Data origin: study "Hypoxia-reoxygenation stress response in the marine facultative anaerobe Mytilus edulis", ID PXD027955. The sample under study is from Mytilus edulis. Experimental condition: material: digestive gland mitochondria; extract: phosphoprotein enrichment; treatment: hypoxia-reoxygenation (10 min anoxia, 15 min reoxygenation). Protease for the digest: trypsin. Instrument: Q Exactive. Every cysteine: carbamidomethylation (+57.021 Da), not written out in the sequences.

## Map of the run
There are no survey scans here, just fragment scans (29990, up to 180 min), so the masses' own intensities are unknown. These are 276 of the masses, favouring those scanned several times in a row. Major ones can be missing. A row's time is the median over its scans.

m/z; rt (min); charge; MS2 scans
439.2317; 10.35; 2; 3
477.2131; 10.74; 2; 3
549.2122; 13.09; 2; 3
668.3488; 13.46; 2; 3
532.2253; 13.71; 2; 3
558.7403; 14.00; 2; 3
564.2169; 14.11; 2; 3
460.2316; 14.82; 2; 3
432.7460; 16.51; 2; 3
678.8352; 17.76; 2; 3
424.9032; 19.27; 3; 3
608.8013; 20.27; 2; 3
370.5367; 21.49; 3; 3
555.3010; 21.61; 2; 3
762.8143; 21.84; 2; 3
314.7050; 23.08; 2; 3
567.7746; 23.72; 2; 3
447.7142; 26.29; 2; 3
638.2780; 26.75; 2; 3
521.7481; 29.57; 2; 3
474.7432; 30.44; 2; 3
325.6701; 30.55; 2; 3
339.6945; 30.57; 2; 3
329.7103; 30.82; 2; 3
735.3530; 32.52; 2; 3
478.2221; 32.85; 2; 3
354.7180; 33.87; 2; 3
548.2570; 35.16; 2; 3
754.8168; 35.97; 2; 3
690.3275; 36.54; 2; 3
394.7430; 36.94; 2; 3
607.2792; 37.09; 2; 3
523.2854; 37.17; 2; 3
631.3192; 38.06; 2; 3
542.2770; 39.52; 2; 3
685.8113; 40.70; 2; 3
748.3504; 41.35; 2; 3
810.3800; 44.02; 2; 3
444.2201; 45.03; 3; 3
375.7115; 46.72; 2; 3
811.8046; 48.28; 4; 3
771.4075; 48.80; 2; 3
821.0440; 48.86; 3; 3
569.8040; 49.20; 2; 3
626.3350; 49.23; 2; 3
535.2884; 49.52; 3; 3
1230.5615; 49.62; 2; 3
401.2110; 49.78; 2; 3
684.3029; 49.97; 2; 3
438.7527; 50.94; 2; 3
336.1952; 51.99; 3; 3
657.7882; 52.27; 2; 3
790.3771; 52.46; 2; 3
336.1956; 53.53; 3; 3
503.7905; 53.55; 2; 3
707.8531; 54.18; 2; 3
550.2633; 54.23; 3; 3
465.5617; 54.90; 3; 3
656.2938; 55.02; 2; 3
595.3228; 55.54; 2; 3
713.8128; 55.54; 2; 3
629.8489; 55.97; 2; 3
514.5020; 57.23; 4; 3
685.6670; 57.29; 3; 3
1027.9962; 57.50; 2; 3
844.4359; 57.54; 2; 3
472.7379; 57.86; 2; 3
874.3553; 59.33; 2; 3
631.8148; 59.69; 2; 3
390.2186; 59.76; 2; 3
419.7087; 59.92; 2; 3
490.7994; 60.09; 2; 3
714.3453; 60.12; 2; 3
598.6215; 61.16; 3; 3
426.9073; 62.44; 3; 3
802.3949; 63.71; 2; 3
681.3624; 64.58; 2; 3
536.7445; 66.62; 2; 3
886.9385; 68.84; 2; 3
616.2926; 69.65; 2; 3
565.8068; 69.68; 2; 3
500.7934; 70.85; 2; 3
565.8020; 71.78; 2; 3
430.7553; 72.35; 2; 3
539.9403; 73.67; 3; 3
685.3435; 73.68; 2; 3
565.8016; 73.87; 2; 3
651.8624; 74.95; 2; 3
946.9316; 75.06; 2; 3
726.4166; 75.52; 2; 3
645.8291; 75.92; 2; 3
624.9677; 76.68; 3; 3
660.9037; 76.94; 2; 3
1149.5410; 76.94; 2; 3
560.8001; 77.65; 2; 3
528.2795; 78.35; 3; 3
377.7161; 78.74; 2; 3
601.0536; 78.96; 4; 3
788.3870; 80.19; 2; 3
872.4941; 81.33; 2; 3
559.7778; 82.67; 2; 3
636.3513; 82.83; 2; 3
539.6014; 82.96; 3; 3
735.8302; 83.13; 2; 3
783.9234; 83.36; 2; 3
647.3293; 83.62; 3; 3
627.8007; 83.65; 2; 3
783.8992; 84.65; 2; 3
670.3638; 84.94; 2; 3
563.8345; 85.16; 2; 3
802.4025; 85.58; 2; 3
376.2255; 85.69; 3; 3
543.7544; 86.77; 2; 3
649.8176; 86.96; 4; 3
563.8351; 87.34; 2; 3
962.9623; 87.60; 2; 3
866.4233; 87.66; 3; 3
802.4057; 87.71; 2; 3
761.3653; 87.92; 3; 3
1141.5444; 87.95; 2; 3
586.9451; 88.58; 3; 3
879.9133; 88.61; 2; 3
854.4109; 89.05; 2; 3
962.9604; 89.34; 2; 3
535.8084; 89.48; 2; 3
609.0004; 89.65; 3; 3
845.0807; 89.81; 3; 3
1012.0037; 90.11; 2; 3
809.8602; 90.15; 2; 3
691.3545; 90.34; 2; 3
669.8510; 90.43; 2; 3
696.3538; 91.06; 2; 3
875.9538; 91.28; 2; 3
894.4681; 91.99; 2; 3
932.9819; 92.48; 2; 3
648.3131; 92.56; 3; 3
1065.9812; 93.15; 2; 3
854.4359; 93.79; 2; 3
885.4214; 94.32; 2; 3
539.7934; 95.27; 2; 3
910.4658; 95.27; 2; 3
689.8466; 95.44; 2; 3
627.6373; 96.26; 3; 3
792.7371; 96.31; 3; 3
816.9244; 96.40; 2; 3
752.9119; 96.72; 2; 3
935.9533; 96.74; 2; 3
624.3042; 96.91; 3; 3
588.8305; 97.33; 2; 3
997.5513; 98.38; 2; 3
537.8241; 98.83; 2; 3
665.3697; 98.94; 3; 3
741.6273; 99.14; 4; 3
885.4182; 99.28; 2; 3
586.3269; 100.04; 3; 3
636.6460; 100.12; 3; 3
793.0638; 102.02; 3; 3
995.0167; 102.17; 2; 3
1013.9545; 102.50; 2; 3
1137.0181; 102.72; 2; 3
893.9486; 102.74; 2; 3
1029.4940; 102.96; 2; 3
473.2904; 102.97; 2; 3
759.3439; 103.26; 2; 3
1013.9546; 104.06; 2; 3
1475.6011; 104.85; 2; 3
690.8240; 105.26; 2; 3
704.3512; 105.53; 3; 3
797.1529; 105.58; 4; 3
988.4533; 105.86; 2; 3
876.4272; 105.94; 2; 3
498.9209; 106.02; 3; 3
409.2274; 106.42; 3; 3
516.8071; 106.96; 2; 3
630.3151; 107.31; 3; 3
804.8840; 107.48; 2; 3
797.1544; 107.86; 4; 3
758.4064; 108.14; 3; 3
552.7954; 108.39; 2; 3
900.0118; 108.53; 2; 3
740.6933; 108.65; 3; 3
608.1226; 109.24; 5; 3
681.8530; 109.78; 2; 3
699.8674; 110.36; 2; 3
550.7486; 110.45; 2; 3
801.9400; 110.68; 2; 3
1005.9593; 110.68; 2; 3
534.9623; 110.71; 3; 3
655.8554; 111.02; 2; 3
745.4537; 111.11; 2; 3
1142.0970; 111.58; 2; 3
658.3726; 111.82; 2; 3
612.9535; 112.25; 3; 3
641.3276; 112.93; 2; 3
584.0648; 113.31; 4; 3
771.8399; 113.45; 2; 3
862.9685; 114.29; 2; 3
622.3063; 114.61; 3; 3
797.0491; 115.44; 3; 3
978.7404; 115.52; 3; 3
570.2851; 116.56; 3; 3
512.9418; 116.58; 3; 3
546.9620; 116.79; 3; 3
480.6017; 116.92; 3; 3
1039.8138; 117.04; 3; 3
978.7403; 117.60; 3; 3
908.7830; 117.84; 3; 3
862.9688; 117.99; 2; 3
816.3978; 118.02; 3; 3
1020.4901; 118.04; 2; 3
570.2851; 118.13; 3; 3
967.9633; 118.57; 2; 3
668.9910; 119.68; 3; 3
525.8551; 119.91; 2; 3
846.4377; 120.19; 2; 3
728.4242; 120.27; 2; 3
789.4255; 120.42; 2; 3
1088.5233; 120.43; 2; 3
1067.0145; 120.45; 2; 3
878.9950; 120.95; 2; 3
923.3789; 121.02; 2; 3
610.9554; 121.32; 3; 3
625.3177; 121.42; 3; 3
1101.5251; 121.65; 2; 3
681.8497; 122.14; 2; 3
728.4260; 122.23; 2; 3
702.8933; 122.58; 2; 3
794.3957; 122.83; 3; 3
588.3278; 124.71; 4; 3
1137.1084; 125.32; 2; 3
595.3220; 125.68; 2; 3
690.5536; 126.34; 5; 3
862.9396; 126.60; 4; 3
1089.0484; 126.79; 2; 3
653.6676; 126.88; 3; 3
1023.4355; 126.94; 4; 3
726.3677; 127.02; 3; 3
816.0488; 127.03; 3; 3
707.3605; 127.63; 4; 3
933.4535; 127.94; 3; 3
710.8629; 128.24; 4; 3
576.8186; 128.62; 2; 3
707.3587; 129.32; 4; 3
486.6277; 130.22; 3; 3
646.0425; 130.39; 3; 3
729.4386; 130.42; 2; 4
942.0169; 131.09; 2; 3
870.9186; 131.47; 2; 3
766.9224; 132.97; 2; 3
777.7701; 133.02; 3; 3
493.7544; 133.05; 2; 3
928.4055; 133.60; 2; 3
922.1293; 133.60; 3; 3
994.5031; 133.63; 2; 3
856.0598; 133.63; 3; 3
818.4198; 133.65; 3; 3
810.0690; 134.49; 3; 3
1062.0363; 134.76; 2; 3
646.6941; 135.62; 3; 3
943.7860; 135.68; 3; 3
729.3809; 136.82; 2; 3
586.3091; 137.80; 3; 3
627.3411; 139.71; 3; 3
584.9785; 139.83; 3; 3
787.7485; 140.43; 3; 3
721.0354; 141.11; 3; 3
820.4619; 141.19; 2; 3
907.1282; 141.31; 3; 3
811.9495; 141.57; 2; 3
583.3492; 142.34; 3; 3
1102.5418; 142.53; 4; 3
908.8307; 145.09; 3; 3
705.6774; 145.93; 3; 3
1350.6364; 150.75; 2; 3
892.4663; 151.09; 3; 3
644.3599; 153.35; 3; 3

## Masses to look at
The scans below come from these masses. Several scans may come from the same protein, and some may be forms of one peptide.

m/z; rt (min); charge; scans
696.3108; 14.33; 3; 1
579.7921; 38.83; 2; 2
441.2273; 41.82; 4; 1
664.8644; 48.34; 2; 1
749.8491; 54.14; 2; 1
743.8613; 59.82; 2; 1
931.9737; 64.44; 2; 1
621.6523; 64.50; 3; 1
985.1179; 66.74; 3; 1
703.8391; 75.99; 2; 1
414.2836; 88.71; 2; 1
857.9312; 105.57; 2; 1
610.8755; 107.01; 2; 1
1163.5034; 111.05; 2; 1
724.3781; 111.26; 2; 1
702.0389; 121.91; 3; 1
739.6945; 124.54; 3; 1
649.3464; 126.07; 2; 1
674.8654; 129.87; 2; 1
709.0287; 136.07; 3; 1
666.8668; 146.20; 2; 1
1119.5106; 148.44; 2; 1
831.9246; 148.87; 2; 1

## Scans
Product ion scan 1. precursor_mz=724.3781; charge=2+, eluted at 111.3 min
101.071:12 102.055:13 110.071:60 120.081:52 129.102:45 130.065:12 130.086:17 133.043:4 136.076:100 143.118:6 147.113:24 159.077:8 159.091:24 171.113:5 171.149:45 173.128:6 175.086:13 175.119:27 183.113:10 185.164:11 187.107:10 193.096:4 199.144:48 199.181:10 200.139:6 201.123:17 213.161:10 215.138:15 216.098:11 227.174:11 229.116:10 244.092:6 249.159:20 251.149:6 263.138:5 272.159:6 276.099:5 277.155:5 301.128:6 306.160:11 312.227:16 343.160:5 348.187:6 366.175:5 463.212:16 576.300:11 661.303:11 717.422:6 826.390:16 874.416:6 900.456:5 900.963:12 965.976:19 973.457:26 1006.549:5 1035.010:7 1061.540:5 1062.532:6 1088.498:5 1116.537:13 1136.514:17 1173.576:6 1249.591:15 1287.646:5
Proposed sequence: VVLYFSYLDNSK, confident
From: CD109 (MEDL_2887, A0A8S3PUP2)
Fragment matches:
- 120.08: F immonium
- 129.10: y1-H2O
- 130.09: y1-NH3
- 136.08: Y immonium
- 147.11: y1
- 171.15: a2
- 185.16: VL-CO internal
- 199.14: b2
- 201.12: LD-CO internal
- 213.16: VL internal
- 229.12: LD internal
- 249.16: LY-CO internal
- 277.16: LY internal
- 312.23: b3
- 343.16: LDN internal
- 348.19: y3
- 463.21: y4
- 576.30: y5
- 826.39: y7
- 973.46: y8
- 1136.51: y9
- 1249.59: y10

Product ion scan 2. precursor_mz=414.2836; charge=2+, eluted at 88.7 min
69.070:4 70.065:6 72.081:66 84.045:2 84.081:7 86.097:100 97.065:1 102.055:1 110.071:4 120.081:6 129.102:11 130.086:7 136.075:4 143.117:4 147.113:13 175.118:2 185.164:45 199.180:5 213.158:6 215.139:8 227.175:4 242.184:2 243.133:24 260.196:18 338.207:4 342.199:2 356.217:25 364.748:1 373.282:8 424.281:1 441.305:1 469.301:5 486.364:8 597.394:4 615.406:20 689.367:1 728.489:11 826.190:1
Proposed sequence: VIELLLK, probable
From: ANKRD28 (MEDL_63592, A0A8S3V2N4)
Fragment matches:
- 72.08: V immonium
- 84.05: E-H2O immonium
- 84.08: K-NH3 immonium
- 86.10: L/I immonium
- 102.06: E immonium
- 129.10: y1-H2O
- 130.09: y1-NH3
- 147.11: y1
- 185.16: a2
- 199.18: LL-CO internal
- 213.16: b2
- 215.14: IE-CO internal
- 227.18: LL internal
- 242.18: y2-H2O
- 243.13: IE internal
- 260.20: y2
- 338.21: IEL-H2O internal
- 342.20: b3
- 356.22: IEL internal
- 364.75: y6 2+
- 373.28: y3
- 469.30: IELL internal
- 486.36: y4
- 597.39: y5-H2O
- 615.41: y5
- 728.49: y6

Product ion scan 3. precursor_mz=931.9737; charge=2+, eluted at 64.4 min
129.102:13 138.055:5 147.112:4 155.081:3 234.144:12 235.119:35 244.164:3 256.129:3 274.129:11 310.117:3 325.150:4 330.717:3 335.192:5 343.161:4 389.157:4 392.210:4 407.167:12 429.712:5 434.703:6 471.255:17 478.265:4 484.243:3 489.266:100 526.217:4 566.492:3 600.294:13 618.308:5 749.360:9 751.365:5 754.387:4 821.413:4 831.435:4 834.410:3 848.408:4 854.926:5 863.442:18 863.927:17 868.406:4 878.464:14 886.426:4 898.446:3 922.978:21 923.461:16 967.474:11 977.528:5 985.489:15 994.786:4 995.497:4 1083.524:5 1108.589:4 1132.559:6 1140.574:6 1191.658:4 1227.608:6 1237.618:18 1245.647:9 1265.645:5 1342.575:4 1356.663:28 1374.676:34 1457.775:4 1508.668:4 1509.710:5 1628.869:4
Proposed sequence: HPGDHQTIVFLEPGTSK, confident
From: CD109 (MEDL_2887, A0A8S3PUP2)
Fragment matches:
- 129.10: y1-H2O
- 147.11: y1
- 155.08: PG internal
- 234.14: y2
- 235.12: b2
- 256.13: PGT internal
- 274.13: b3-H2O
- 310.12: GDH internal
- 335.19: y3
- 343.16: PGTS internal
- 389.16: b4-H2O
- 392.21: y4
- 407.17: b4
- 434.70: b8-H2O 2+
- 471.26: y5-H2O
- 484.24: b9-H2O 2+
- 489.27: y5
- 526.22: b5-H2O
- 600.29: y6-H2O
- 618.31: y6
- 854.93: y16-NH3 2+
- 863.44: y16 2+
- 868.41: b8-H2O
- 878.46: y8
- 923.46: precursor-NH3 2+
- 967.47: b9-H2O
- 977.53: y9
- 985.49: b9
- 1132.56: b10
- 1191.66: y11
- 1245.65: b11
- 1356.66: b12-H2O
- 1374.68: b12

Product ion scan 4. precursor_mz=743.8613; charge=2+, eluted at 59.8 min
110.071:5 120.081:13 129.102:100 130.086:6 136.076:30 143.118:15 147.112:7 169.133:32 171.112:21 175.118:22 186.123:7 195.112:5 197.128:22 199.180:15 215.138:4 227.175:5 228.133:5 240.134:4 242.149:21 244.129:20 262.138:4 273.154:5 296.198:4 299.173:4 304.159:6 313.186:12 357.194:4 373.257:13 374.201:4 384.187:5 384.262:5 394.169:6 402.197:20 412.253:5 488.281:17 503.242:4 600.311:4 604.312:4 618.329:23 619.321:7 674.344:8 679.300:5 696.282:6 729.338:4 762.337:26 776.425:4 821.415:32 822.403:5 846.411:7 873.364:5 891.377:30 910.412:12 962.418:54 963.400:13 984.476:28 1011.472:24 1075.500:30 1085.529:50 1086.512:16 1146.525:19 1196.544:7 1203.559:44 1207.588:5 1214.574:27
Proposed sequence: SGKETYFADDVVR, confident
From: CD109 (MEDL_2887, A0A8S3PUP2)
Fragment matches:
- 120.08: F immonium
- 136.08: Y immonium
- 175.12: y1
- 273.15: b3
- 373.26: y3
- 374.20: a4
- 384.19: b4-H2O
- 402.20: b4
- 488.28: y4
- 503.24: b5
- 674.34: y6
- 821.42: y7
- 984.48: y8
- 1085.53: y9
- 1196.54: y10-H2O
- 1214.57: y10
Another precursor seems to contribute: AVIGALAESQNEER (2+, m/z 743.88): b2 171.11, y2 304.16, b5 412.25, y6 762.34, y7 891.38, y8 962.42, y9 1075.50, y11 1203.56

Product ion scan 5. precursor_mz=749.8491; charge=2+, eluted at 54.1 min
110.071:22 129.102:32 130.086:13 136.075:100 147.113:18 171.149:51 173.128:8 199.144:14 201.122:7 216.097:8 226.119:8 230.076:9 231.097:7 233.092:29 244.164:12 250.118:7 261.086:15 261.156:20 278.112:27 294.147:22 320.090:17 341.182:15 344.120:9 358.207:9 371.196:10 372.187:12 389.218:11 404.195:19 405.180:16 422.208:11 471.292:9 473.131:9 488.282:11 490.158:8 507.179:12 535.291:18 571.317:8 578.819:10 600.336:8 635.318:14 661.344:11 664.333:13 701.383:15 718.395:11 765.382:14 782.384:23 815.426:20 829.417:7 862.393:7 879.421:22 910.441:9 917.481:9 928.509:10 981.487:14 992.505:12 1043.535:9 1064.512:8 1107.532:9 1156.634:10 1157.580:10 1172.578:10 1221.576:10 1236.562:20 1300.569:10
Proposed sequence: YNNDLNTEIQM[+15.9949]K, confident
From: CD109 (MEDL_2887, A0A8S3PUP2)
Fragment matches:
- 129.10: y1-H2O
- 130.09: y1-NH3
- 136.08: Y immonium
- 147.11: y1
- 250.12: a2
- 261.09: b2-NH3
- 278.11: b2
- 294.15: y2
- 344.12: NND internal
- 358.21: y3-CH4SO
- 404.20: y3-H2O
- 405.18: y3-NH3
- 422.21: y3
- 471.29: y4-CH4SO
- 490.16: b4-NH3
- 507.18: b4
- 535.29: y4
- 600.34: y5-CH4SO
- 664.33: y5
- 701.38: y6-CH4SO
- 765.38: y6
- 815.43: y7-CH4SO
- 862.39: y7-NH3
- 879.42: y7
- 928.51: y8-CH4SO
- 992.51: y8
- 1043.54: y9-CH4SO
- 1107.53: y9
- 1157.58: y10-CH4SO
- 1221.58: y10

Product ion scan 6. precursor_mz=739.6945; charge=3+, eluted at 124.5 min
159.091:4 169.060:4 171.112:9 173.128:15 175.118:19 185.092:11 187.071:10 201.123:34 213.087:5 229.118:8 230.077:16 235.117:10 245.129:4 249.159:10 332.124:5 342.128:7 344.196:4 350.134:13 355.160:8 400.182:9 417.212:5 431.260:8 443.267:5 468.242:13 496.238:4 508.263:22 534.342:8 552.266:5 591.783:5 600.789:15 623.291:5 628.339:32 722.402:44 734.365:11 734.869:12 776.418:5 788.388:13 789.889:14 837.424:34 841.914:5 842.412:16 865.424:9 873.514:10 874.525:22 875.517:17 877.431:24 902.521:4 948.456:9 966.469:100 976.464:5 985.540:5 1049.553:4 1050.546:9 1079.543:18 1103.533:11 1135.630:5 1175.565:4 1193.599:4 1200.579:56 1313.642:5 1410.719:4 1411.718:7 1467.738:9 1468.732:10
Proposed sequence: no confident match

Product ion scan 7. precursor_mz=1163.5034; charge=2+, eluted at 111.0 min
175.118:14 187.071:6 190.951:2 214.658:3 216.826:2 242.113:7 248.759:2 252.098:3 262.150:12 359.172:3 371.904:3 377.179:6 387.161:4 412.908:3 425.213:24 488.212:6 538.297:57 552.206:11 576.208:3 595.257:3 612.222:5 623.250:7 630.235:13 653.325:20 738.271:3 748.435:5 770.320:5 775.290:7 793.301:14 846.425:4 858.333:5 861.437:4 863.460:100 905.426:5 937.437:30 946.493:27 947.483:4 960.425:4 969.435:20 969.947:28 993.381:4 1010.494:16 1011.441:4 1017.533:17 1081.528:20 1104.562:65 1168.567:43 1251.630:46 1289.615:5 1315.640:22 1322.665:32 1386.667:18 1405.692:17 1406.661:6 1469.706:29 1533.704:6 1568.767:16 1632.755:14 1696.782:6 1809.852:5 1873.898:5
Proposed sequence: GESDPGSYM[+15.9949]AFSAM[+15.9949]PLDIYSR, confident
From: CD109 (MEDL_2887, A0A8S3PUP2)
Fragment matches:
- 175.12: y1
- 187.07: b2
- 242.11: PGS internal
- 262.15: y2
- 377.18: AFSA internal
- 425.21: y3
- 538.30: y4
- 612.22: b7-H2O
- 623.25: PGSYM[+15.9949]A internal
- 630.24: b7
- 653.33: y5
- 775.29: b8-H2O
- 793.30: b8
- 846.43: y7-NH3
- 863.46: y7
- 937.44: y17-CH4SO 2+
- 946.49: y8-CH4SO
- 960.43: y17-H2O 2+
- 969.44: y17 2+
- 1010.49: y8
- 1017.53: y9-CH4SO
- 1081.53: y9
- 1104.56: y10-CH4SO
- 1168.57: y10
- 1251.63: y11-CH4SO
- 1315.64: y11
- 1322.67: y12-CH4SO
- 1386.67: y12
- 1469.71: y13-CH4SO
- 1533.70: y13
- 1696.78: y14

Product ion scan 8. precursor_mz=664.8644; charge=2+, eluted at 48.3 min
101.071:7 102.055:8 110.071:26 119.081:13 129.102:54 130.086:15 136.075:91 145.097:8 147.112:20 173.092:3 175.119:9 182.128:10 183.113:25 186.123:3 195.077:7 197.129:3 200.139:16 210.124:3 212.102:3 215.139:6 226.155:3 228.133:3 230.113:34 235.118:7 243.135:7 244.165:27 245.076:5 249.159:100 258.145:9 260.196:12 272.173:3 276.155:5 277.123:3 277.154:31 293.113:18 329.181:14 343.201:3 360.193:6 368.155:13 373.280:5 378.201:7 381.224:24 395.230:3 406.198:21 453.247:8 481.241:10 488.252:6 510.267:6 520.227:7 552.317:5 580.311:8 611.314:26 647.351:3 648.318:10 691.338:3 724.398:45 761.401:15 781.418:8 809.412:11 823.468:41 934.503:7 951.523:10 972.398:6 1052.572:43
Proposed sequence: YITQVITEHPK, confident
From: Protein farnesyltransferase/geranylgeranyltransferase type-1 subunit alpha (MEDL_57126, A0A8S3UN23)
Fragment matches:
- 101.07: Q immonium
- 102.06: E immonium
- 110.07: H immonium
- 129.10: y1-H2O
- 130.09: y1-NH3
- 136.08: Y immonium
- 147.11: y1
- 197.13: IT-H2O internal
- 200.14: QV-CO internal
- 212.10: TQ-H2O internal
- 215.14: IT internal
- 226.16: y2-H2O
- 228.13: QV internal
- 230.11: TQ internal
- 235.12: HP internal
- 244.17: y2
- 249.16: a2
- 277.15: b2
- 329.18: TQV internal
- 360.19: b3-H2O
- 368.16: TEH internal
- 378.20: b3
- 381.22: y3
- 481.24: ITEH internal
- 488.25: b4-H2O
- 510.27: y4
- 611.31: y5
- 724.40: y6
- 823.47: y7
- 934.50: y8-NH3
- 951.52: y8
- 1052.57: y9

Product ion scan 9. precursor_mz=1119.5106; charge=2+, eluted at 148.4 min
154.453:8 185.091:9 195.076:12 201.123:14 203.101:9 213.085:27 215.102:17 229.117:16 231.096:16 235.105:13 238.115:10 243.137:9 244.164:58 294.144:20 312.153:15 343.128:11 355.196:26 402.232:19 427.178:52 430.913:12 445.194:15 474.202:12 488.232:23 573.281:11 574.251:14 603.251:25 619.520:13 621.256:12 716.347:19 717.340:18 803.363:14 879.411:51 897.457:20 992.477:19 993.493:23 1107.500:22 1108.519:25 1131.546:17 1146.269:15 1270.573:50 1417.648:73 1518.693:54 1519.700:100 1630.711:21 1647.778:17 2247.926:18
Proposed sequence: ETVDFQTFYDLYLDDEPK, confident
From: CD109 (MEDL_2887, A0A8S3PUP2)
Fragment matches:
- 201.12: TV internal
- 203.10: a2
- 213.09: b2-H2O
- 215.10: VD internal
- 229.12: DL internal
- 231.10: b2
- 244.16: y2
- 312.15: b3-H2O
- 355.20: y3-H2O
- 427.18: b4-H2O
- 445.19: b4
- 488.23: y4
- 574.25: b5-H2O
- 603.25: y5
- 716.35: y6
- 803.36: b7-H2O
- 879.41: y7
- 992.48: y8
- 1107.50: y9
- 1270.57: y10
- 1417.65: y11
- 1518.69: y12
- 1519.70: y12 iso1

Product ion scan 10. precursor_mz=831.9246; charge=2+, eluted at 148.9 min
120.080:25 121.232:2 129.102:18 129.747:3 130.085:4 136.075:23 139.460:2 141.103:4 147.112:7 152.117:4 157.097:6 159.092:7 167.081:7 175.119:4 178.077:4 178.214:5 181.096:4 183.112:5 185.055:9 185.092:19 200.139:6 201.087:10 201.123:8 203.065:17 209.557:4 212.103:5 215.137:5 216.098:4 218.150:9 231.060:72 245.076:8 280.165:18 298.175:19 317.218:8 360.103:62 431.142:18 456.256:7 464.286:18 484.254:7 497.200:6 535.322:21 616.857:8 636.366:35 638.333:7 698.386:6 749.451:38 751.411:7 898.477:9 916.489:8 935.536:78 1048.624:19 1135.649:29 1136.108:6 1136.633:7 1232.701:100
Proposed sequence: DDEAPSIWLTAFVAK, confident
From: CD109 (MEDL_2887, A0A8S3PUP2)
Fragment matches:
- 120.08: F immonium
- 129.10: y1-H2O
- 130.09: y1-NH3
- 147.11: y1
- 157.10: PS-CO internal
- 159.09: W immonium
- 167.08: PS-H2O internal
- 185.09: PS internal
- 200.14: y2-H2O
- 201.09: EA internal
- 201.12: y2-NH3
- 203.07: a2
- 215.14: LT internal
- 218.15: y2
- 231.06: b2
- 245.08: DE internal
- 280.17: PSI-H2O internal
- 298.18: PSI internal
- 317.22: y3
- 360.10: b3
- 431.14: b4
- 464.29: y4
- 484.25: PSIW internal
- 535.32: y5
- 616.86: y11 2+
- 636.37: y6
- 698.39: PSIWLT internal
- 749.45: y7
- 935.54: y8
- 1048.62: y9
- 1135.65: y10
- 1232.70: y11

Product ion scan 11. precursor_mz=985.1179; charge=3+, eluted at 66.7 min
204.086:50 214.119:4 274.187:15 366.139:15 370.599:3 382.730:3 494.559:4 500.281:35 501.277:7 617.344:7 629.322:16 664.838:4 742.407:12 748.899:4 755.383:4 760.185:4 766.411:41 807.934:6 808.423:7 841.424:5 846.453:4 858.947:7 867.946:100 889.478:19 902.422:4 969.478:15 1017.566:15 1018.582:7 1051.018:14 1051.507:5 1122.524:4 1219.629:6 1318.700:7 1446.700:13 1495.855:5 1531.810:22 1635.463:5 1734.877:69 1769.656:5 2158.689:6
Proposed sequence: VN[+1419.5022]VSDKFIEPEVR selected as M+2, probable
From: CD109 (MEDL_2887, A0A8S3PUP2)
Fragment matches:
- 204.09: HexNAc
- 214.12: b2
- 274.19: y2
- 366.14: HexHexNAc
- 500.28: y4
- 629.32: y5
- 742.41: y6
- 766.41: Y0 2+
- 867.95: Y1 2+
- 889.48: y7
- 969.48: Y2 2+
- 1017.57: y8
- 1219.63: y10
- 1318.70: y11
- 1531.81: Y0
- 1734.88: Y1

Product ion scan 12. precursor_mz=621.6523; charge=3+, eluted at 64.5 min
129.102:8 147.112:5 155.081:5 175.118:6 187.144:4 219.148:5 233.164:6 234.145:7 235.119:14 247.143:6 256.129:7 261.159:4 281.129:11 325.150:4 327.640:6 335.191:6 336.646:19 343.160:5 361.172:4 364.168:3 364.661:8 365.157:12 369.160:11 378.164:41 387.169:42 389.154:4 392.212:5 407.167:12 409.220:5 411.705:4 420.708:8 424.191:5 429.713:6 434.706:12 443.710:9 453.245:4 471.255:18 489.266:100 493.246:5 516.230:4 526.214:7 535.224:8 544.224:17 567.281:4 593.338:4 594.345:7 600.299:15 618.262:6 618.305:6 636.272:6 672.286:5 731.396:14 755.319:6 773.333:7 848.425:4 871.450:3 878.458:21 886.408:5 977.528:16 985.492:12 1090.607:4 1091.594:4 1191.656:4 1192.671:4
Same neutral mass as scan 3, at another charge and at about the same time. The peaks in common include that scan's y2, y3, y4, y5, y6, y8, y9 and y11.
Proposed sequence: HPGDHQTIVFLEPGTSK, confident
From: CD109 (MEDL_2887, A0A8S3PUP2)
Fragment matches:
- 129.10: y1-H2O
- 147.11: y1
- 155.08: PG internal
- 219.15: VF-CO internal
- 233.16: FL-CO internal
- 234.15: y2
- 235.12: b2
- 247.14: VF internal
- 256.13: PGT internal
- 261.16: FL internal
- 327.64: b6-H2O 2+
- 335.19: y3
- 336.65: b6 2+
- 343.16: PGTS internal
- 378.16: b7-H2O 2+
- 387.17: b7 2+
- 389.15: b4-H2O
- 392.21: y4
- 407.17: b4
- 434.71: b8-H2O 2+
- 443.71: b8 2+
- 471.26: y5-H2O
- 489.27: y5
- 493.25: b9 2+
- 516.23: a5
- 526.21: b5-H2O
- 535.22: PGDHQ internal
- 544.22: b5
- 600.30: y6-H2O
- 618.31: y6
- 636.27: PGDHQT internal
- 672.29: b6
- 731.40: y7
- 755.32: b7-H2O
- 773.33: b7
- 878.46: y8
- 886.41: b8
- 977.53: y9
- 985.49: b9
- 1090.61: y10
- 1191.66: y11

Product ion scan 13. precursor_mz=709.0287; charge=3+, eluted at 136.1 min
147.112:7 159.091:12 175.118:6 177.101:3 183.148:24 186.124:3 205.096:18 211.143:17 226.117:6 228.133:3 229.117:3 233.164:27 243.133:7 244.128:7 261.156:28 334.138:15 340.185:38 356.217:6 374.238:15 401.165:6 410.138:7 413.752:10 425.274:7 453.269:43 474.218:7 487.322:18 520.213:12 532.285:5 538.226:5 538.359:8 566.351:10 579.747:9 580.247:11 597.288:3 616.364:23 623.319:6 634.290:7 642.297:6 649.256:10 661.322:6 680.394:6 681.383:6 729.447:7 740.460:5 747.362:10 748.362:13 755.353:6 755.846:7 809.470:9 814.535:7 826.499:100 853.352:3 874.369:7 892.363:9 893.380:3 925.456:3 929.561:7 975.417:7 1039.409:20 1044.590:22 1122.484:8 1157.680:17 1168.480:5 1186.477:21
Proposed sequence: FGEWEKDM[+15.9949]FIPIELLNK, confident
From: CD109 (MEDL_2887, A0A8S3PUP2)
Fragment matches:
- 147.11: y1
- 159.09: W immonium
- 177.10: a2
- 183.15: IP-CO internal
- 205.10: b2
- 211.14: IP internal
- 228.13: LN internal
- 243.13: IE internal
- 244.13: y2-NH3
- 261.16: y2
- 334.14: b3
- 340.19: PIE internal
- 356.22: y6-H2O 2+
- 374.24: y3
- 410.14: DM[+15.9949]F internal
- 413.75: y7 2+
- 453.27: IPIE internal
- 487.32: y4
- 520.21: b4
- 566.35: PIELL internal
- 616.36: y5
- 649.26: b5
- 680.39: PIELLN internal
- 729.45: y6
- 755.35: b12 2+
- 809.47: y7-NH3
- 826.50: y7
- 874.37: b7-H2O
- 975.42: b8-CH4SO
- 1039.41: b8
- 1122.48: b9-CH4SO
- 1168.48: b9-H2O
- 1186.48: b9

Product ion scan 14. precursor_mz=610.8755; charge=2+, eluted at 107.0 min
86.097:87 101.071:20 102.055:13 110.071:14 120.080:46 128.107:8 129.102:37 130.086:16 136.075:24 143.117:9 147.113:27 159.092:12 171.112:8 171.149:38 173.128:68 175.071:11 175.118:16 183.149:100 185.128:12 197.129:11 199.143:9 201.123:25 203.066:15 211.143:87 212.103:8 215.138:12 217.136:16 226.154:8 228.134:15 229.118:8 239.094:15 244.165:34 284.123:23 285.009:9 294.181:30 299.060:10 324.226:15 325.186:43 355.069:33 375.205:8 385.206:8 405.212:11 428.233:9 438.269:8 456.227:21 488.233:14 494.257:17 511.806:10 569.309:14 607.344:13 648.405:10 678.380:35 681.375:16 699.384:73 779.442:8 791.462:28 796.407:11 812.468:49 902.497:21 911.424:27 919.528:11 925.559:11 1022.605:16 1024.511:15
Proposed sequence: VVPILPNLMPK, confident
From: CD109 (MEDL_2887, A0A8S3PUP2)
Fragment matches:
- 86.10: L/I immonium
- 129.10: y1-H2O
- 130.09: y1-NH3
- 147.11: y1
- 171.15: a2
- 199.14: b2
- 226.15: y2-H2O
- 244.17: y2
- 324.23: PIL internal
- 325.19: LPN internal
- 375.21: y3
- 438.27: ILPN internal
- 456.23: PNLM internal
- 511.81: y9 2+
- 648.41: PILPNL internal
- 699.38: y6
- 812.47: y7
- 925.56: y8
- 1022.61: y9
Another precursor seems to contribute: DSVQLALAEFK (2+, m/z 610.83): b2 203.07, y2 294.18, y4 494.26, y5 607.34, y6 678.38, y7 791.46, y8 919.53

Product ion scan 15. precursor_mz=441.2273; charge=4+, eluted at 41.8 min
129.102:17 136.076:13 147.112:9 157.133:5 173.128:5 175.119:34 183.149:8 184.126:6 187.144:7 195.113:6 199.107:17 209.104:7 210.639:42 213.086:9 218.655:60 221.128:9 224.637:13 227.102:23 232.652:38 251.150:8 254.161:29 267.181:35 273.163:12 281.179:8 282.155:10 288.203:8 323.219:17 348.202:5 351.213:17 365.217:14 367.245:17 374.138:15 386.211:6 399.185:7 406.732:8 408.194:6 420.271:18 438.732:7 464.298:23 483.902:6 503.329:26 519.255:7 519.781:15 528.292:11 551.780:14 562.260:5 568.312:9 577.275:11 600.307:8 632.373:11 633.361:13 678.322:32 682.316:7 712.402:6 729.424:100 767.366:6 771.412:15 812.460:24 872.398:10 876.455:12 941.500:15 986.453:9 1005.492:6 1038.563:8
Proposed sequence: TPLHAAALNGHTECLR selected as M+1, probable
From: ANKRD28 (MEDL_63592, A0A8S3V2N4)
Fragment matches:
- 175.12: y1
- 199.11: b2
- 288.20: y2
- 399.19: y6-H2O 2+
- 408.19: y6 2+
- 483.90: y13 3+
- 577.28: y4
- 678.32: y5
- 872.40: y7
- 986.45: y8

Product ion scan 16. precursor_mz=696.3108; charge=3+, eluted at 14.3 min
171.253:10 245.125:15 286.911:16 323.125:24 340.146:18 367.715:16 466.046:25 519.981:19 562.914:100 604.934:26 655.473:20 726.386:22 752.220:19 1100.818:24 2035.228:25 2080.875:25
Proposed sequence: no reliable match

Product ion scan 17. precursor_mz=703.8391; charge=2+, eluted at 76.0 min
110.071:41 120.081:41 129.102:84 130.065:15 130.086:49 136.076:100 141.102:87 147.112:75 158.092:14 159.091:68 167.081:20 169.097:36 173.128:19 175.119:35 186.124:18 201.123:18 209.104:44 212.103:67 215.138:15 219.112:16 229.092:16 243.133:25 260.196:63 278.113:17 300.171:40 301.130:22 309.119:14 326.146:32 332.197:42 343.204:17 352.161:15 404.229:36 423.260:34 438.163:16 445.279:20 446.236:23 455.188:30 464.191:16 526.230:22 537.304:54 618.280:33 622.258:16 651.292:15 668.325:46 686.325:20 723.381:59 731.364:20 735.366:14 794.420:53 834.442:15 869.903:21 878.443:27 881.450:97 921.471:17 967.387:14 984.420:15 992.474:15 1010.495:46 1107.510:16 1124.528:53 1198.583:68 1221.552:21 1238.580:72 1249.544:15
Proposed sequence: APNNESAWNYLK, confident
From: Protein farnesyltransferase/geranylgeranyltransferase type-1 subunit alpha (MEDL_57126, A0A8S3UN23)
Fragment matches:
- 129.10: y1-H2O
- 130.09: y1-NH3
- 136.08: Y immonium
- 141.10: a2
- 147.11: y1
- 159.09: W immonium
- 169.10: b2
- 212.10: PN internal
- 229.09: NN internal
- 260.20: y2
- 278.11: NY internal
- 301.13: WN internal
- 326.15: PNN internal
- 423.26: y3
- 455.19: PNNE internal
- 464.19: WNY internal
- 526.23: b5
- 537.30: y4
- 668.33: y11 2+
- 723.38: y5
- 794.42: y6
- 881.45: y7
- 967.39: b9-NH3
- 984.42: b9
- 992.47: y8-H2O
- 1010.50: y8
- 1107.51: y9-NH3
- 1124.53: y9
- 1221.55: y10-NH3
- 1238.58: y10

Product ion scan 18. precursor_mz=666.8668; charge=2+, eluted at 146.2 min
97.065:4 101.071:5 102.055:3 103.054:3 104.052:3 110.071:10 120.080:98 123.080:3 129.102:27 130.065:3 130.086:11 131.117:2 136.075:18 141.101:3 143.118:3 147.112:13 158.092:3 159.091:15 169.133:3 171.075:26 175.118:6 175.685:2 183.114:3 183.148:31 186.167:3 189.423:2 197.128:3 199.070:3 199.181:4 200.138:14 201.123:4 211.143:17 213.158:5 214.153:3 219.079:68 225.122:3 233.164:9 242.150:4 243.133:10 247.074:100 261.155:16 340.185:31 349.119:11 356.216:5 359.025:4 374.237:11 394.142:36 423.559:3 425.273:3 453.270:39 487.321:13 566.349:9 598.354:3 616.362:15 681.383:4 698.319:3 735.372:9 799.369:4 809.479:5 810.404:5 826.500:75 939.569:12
Against scan 13, the neutral mass is about 792.35 Da lighter. The peaks in common include scan 13's y1, y2, y3, y4, y5 and y7. Moved by the same mass: that scan's b9 to 394.14 (b3 here).
Proposed sequence: DMFIPIELLNK, confident
From: CD109 (MEDL_2887, A0A8S3PUP2)
Fragment matches:
- 102.06: E immonium
- 104.05: M immonium
- 120.08: F immonium
- 129.10: y1-H2O
- 130.09: y1-NH3
- 147.11: y1
- 183.15: IP-CO internal
- 211.14: IP internal
- 219.08: a2
- 225.12: IE-H2O internal
- 243.13: IE internal
- 247.07: b2
- 261.16: y2
- 340.19: PIE internal
- 356.22: IEL internal
- 374.24: y3
- 394.14: b3
- 453.27: IPIE internal
- 487.32: y4
- 566.35: PIELL internal
- 598.35: y5-H2O
- 616.36: y5
- 809.48: y7-NH3
- 826.50: y7
- 939.57: y8

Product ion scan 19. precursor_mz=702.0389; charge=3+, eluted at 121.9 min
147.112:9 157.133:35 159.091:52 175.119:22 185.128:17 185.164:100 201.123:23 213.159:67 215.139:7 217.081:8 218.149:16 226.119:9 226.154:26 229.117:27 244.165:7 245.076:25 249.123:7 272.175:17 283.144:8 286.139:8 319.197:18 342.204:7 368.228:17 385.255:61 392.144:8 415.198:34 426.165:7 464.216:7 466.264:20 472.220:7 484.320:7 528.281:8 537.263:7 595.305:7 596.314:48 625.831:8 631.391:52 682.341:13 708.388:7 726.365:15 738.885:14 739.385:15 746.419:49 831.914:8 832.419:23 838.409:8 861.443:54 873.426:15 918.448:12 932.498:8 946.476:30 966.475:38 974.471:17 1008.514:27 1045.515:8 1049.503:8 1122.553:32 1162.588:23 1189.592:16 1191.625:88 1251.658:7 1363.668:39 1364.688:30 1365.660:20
Proposed sequence: VIVEWLGDPKEELEFTAK selected as M+1, confident
From: Protein farnesyltransferase/geranylgeranyltransferase type-1 subunit alpha (MEDL_57126, A0A8S3UN23)
Fragment matches:
- 147.11: y1
- 159.09: W immonium
- 185.16: a2
- 201.12: y2-NH3
- 213.16: b2
- 218.15: y2
- 286.14: LGD internal
- 319.20: y3
- 415.20: VEW internal
- 466.26: y4
- 472.22: WLGD internal
- 528.28: IVEW internal
- 595.31: y5
- 596.31: y10 2+
- 682.34: y12 2+
- 708.39: y6
- 726.37: PKEELE internal
- 738.89: y13 2+
- 739.39: y13 2+ iso1
- 831.91: y14 2+
- 832.42: y14 2+ iso1
- 966.48: y8
- 1191.63: y10
- 1363.67: y12

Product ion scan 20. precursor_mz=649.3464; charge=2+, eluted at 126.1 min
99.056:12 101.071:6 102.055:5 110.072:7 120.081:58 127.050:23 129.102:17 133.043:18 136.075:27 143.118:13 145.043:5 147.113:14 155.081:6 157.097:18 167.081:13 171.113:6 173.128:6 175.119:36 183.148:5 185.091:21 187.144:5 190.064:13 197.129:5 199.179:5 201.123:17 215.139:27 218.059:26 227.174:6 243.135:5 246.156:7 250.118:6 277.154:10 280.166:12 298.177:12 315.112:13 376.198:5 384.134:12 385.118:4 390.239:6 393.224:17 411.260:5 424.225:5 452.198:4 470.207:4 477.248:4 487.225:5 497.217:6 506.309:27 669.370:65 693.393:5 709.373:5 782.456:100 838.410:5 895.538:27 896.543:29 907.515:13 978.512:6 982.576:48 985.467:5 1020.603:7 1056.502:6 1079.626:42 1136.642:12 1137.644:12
Proposed sequence: no peptide assigned

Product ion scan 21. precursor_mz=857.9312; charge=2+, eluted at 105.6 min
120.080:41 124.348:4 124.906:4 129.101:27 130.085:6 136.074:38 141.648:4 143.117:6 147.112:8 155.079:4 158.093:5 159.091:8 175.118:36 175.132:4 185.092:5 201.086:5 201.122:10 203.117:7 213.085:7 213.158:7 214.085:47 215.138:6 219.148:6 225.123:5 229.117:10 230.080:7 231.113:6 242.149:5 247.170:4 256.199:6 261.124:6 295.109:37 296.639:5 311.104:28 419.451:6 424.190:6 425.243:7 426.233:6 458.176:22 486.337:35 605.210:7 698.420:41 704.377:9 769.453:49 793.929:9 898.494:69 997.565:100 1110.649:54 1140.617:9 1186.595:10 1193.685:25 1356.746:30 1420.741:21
Proposed sequence: FM[+15.9949]YM[+15.9949]IVEAPDIVVR, confident
From: CD109 (MEDL_2887, A0A8S3PUP2)
Fragment matches:
- 120.08: F immonium
- 136.07: Y immonium
- 158.09: y1-NH3
- 175.12: y1
- 185.09: PD-CO internal
- 201.09: EA internal
- 201.12: VE-CO internal
- 213.09: PD internal
- 213.16: IV internal
- 229.12: VE internal
- 231.11: b2-CH4SO
- 261.12: M[+15.9949]I internal
- 295.11: b2
- 311.10: M[+15.9949]Y internal
- 424.19: YM[+15.9949]I internal
- 458.18: b3
- 486.34: y4
- 605.21: b4
- 698.42: y6
- 769.45: y7
- 898.49: y8
- 997.57: y9
- 1110.65: y10
- 1193.69: y11-CH4SO
- 1356.75: y12-CH4SO
- 1420.74: y12

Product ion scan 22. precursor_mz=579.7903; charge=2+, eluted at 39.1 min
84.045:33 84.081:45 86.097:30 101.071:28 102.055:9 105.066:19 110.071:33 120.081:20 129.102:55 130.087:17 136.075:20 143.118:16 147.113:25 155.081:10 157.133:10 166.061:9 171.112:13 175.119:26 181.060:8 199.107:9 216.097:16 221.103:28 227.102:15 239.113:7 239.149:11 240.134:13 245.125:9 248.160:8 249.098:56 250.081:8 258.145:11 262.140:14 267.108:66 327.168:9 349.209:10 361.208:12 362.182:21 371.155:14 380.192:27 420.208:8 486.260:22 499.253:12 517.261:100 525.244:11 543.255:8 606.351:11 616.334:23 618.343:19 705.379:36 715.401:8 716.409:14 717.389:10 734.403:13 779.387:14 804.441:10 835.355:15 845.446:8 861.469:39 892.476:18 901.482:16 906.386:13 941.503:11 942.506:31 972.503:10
Proposed sequence: EHLYVPGSEK, probable
From: CD109 (MEDL_2887, A0A8S3PUP2)
Fragment matches:
- 84.05: E-H2O immonium
- 84.08: K-NH3 immonium
- 86.10: L/I immonium
- 102.06: a1
- 110.07: H immonium
- 129.10: y1-H2O
- 130.09: y1-NH3
- 136.08: Y immonium
- 147.11: y1
- 155.08: PG internal
- 239.11: a2
- 249.10: b2-H2O
- 258.15: y2-H2O
- 267.11: b2
- 362.18: b3-H2O
- 371.16: PGSE internal
- 380.19: b3
- 420.21: y4
- 499.25: y5-H2O
- 517.26: y5
- 525.24: b4-H2O
- 543.26: b4
- 616.33: y6
- 779.39: y7
- 892.48: y8

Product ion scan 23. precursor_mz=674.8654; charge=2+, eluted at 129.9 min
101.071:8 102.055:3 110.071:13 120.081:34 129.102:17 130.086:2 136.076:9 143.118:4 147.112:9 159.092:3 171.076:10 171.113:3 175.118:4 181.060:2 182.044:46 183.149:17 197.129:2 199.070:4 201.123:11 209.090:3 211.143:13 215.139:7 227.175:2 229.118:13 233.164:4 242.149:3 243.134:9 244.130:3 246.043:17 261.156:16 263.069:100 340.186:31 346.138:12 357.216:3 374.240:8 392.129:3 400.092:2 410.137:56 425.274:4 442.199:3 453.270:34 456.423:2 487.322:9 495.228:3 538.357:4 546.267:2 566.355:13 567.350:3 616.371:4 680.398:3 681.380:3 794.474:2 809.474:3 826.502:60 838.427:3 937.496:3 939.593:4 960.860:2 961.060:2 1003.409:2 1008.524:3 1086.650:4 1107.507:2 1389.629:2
Against scan 18, the neutral mass is about 16.00 Da heavier. Recurring here: scan 18's y1, y2, y3, y4, y5 and y7. Moved by the same mass: that scan's b2 to 263.07, b3 to 410.14.
Proposed sequence: DM[+15.9949]FIPIELLNK, confident
From: CD109 (MEDL_2887, A0A8S3PUP2)
Fragment matches:
- 102.06: E immonium
- 120.08: F immonium
- 129.10: y1-H2O
- 130.09: y1-NH3
- 147.11: y1
- 183.15: IP-CO internal
- 199.07: b2-CH4SO
- 211.14: IP internal
- 215.14: IE-CO internal
- 227.18: LL internal
- 243.13: IE internal
- 244.13: y2-NH3
- 261.16: y2
- 263.07: b2
- 340.19: PIE internal
- 346.14: b3-CH4SO
- 357.22: y3-NH3
- 374.24: y3
- 392.13: b3-H2O
- 410.14: b3
- 453.27: IPIE internal
- 487.32: y4
- 566.36: PIELL internal
- 616.37: y5
- 680.40: PIELLN internal
- 809.47: y7-NH3
- 826.50: y7
- 939.59: y8
- 1086.65: y9

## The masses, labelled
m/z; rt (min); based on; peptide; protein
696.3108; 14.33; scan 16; no label; -
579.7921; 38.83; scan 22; EHLYVPGSEK; CD109 (A0A8S3PUP2)
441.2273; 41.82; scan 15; TPLHAAALNGHTECLR selected as M+1; ANKRD28 (A0A8S3V2N4)
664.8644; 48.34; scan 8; YITQVITEHPK; Protein farnesyltransferase/geranylgeranyltransferase type-1 subunit alpha (A0A8S3UN23)
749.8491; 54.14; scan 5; YNNDLNTEIQM[+15.9949]K; CD109 (A0A8S3PUP2)
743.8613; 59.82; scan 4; SGKETYFADDVVR; CD109 (A0A8S3PUP2)
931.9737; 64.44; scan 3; HPGDHQTIVFLEPGTSK; CD109 (A0A8S3PUP2)
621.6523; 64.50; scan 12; HPGDHQTIVFLEPGTSK; CD109 (A0A8S3PUP2)
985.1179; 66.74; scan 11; VN[+1419.5022]VSDKFIEPEVR selected as M+2; CD109 (A0A8S3PUP2)
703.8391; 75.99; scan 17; APNNESAWNYLK; Protein farnesyltransferase/geranylgeranyltransferase type-1 subunit alpha (A0A8S3UN23)
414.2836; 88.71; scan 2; VIELLLK; ANKRD28 (A0A8S3V2N4)
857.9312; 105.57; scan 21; FM[+15.9949]YM[+15.9949]IVEAPDIVVR; CD109 (A0A8S3PUP2)
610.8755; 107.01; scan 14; VVPILPNLMPK; CD109 (A0A8S3PUP2)
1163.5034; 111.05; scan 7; GESDPGSYM[+15.9949]AFSAM[+15.9949]PLDIYSR; CD109 (A0A8S3PUP2)
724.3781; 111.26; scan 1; VVLYFSYLDNSK; CD109 (A0A8S3PUP2)
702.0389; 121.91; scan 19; VIVEWLGDPKEELEFTAK selected as M+1; Protein farnesyltransferase/geranylgeranyltransferase type-1 subunit alpha (A0A8S3UN23)
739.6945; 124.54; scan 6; no label; -
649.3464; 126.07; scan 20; no label; -
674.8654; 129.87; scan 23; DM[+15.9949]FIPIELLNK; CD109 (A0A8S3PUP2)
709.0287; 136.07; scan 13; FGEWEKDM[+15.9949]FIPIELLNK; CD109 (A0A8S3PUP2)
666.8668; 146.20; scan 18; DMFIPIELLNK; CD109 (A0A8S3PUP2)
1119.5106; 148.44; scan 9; ETVDFQTFYDLYLDDEPK; CD109 (A0A8S3PUP2)
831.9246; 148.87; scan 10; DDEAPSIWLTAFVAK; CD109 (A0A8S3PUP2)

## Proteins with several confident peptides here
- Scans 1, 3, 4, 5, 7, 9, 10, 11, 12, 13, 14, 18, 21, 22 and 23: 13 peptides of CD109 (MEDL_2887, A0A8S3PUP2). These scans cover residues 186-196, 465-476, 603-623, 779-792, 843-859, 925-947, 1036-1050, 1057-1073, 1195-1207, 1370-1387 and 1455-1466 of its 1558 residues.
- Scans 2 and 15: 2 peptides of ANKRD28 (MEDL_63592, A0A8S3V2N4). These scans cover residues 478-484 and 598-613 of its 926 residues.
- Scans 8, 17 and 19: 3 peptides of Protein farnesyltransferase/geranylgeranyltransferase type-1 subunit alpha (MEDL_57126, A0A8S3UN23). These scans cover residues 104-114, 124-141 and 219-230 of its 290 residues.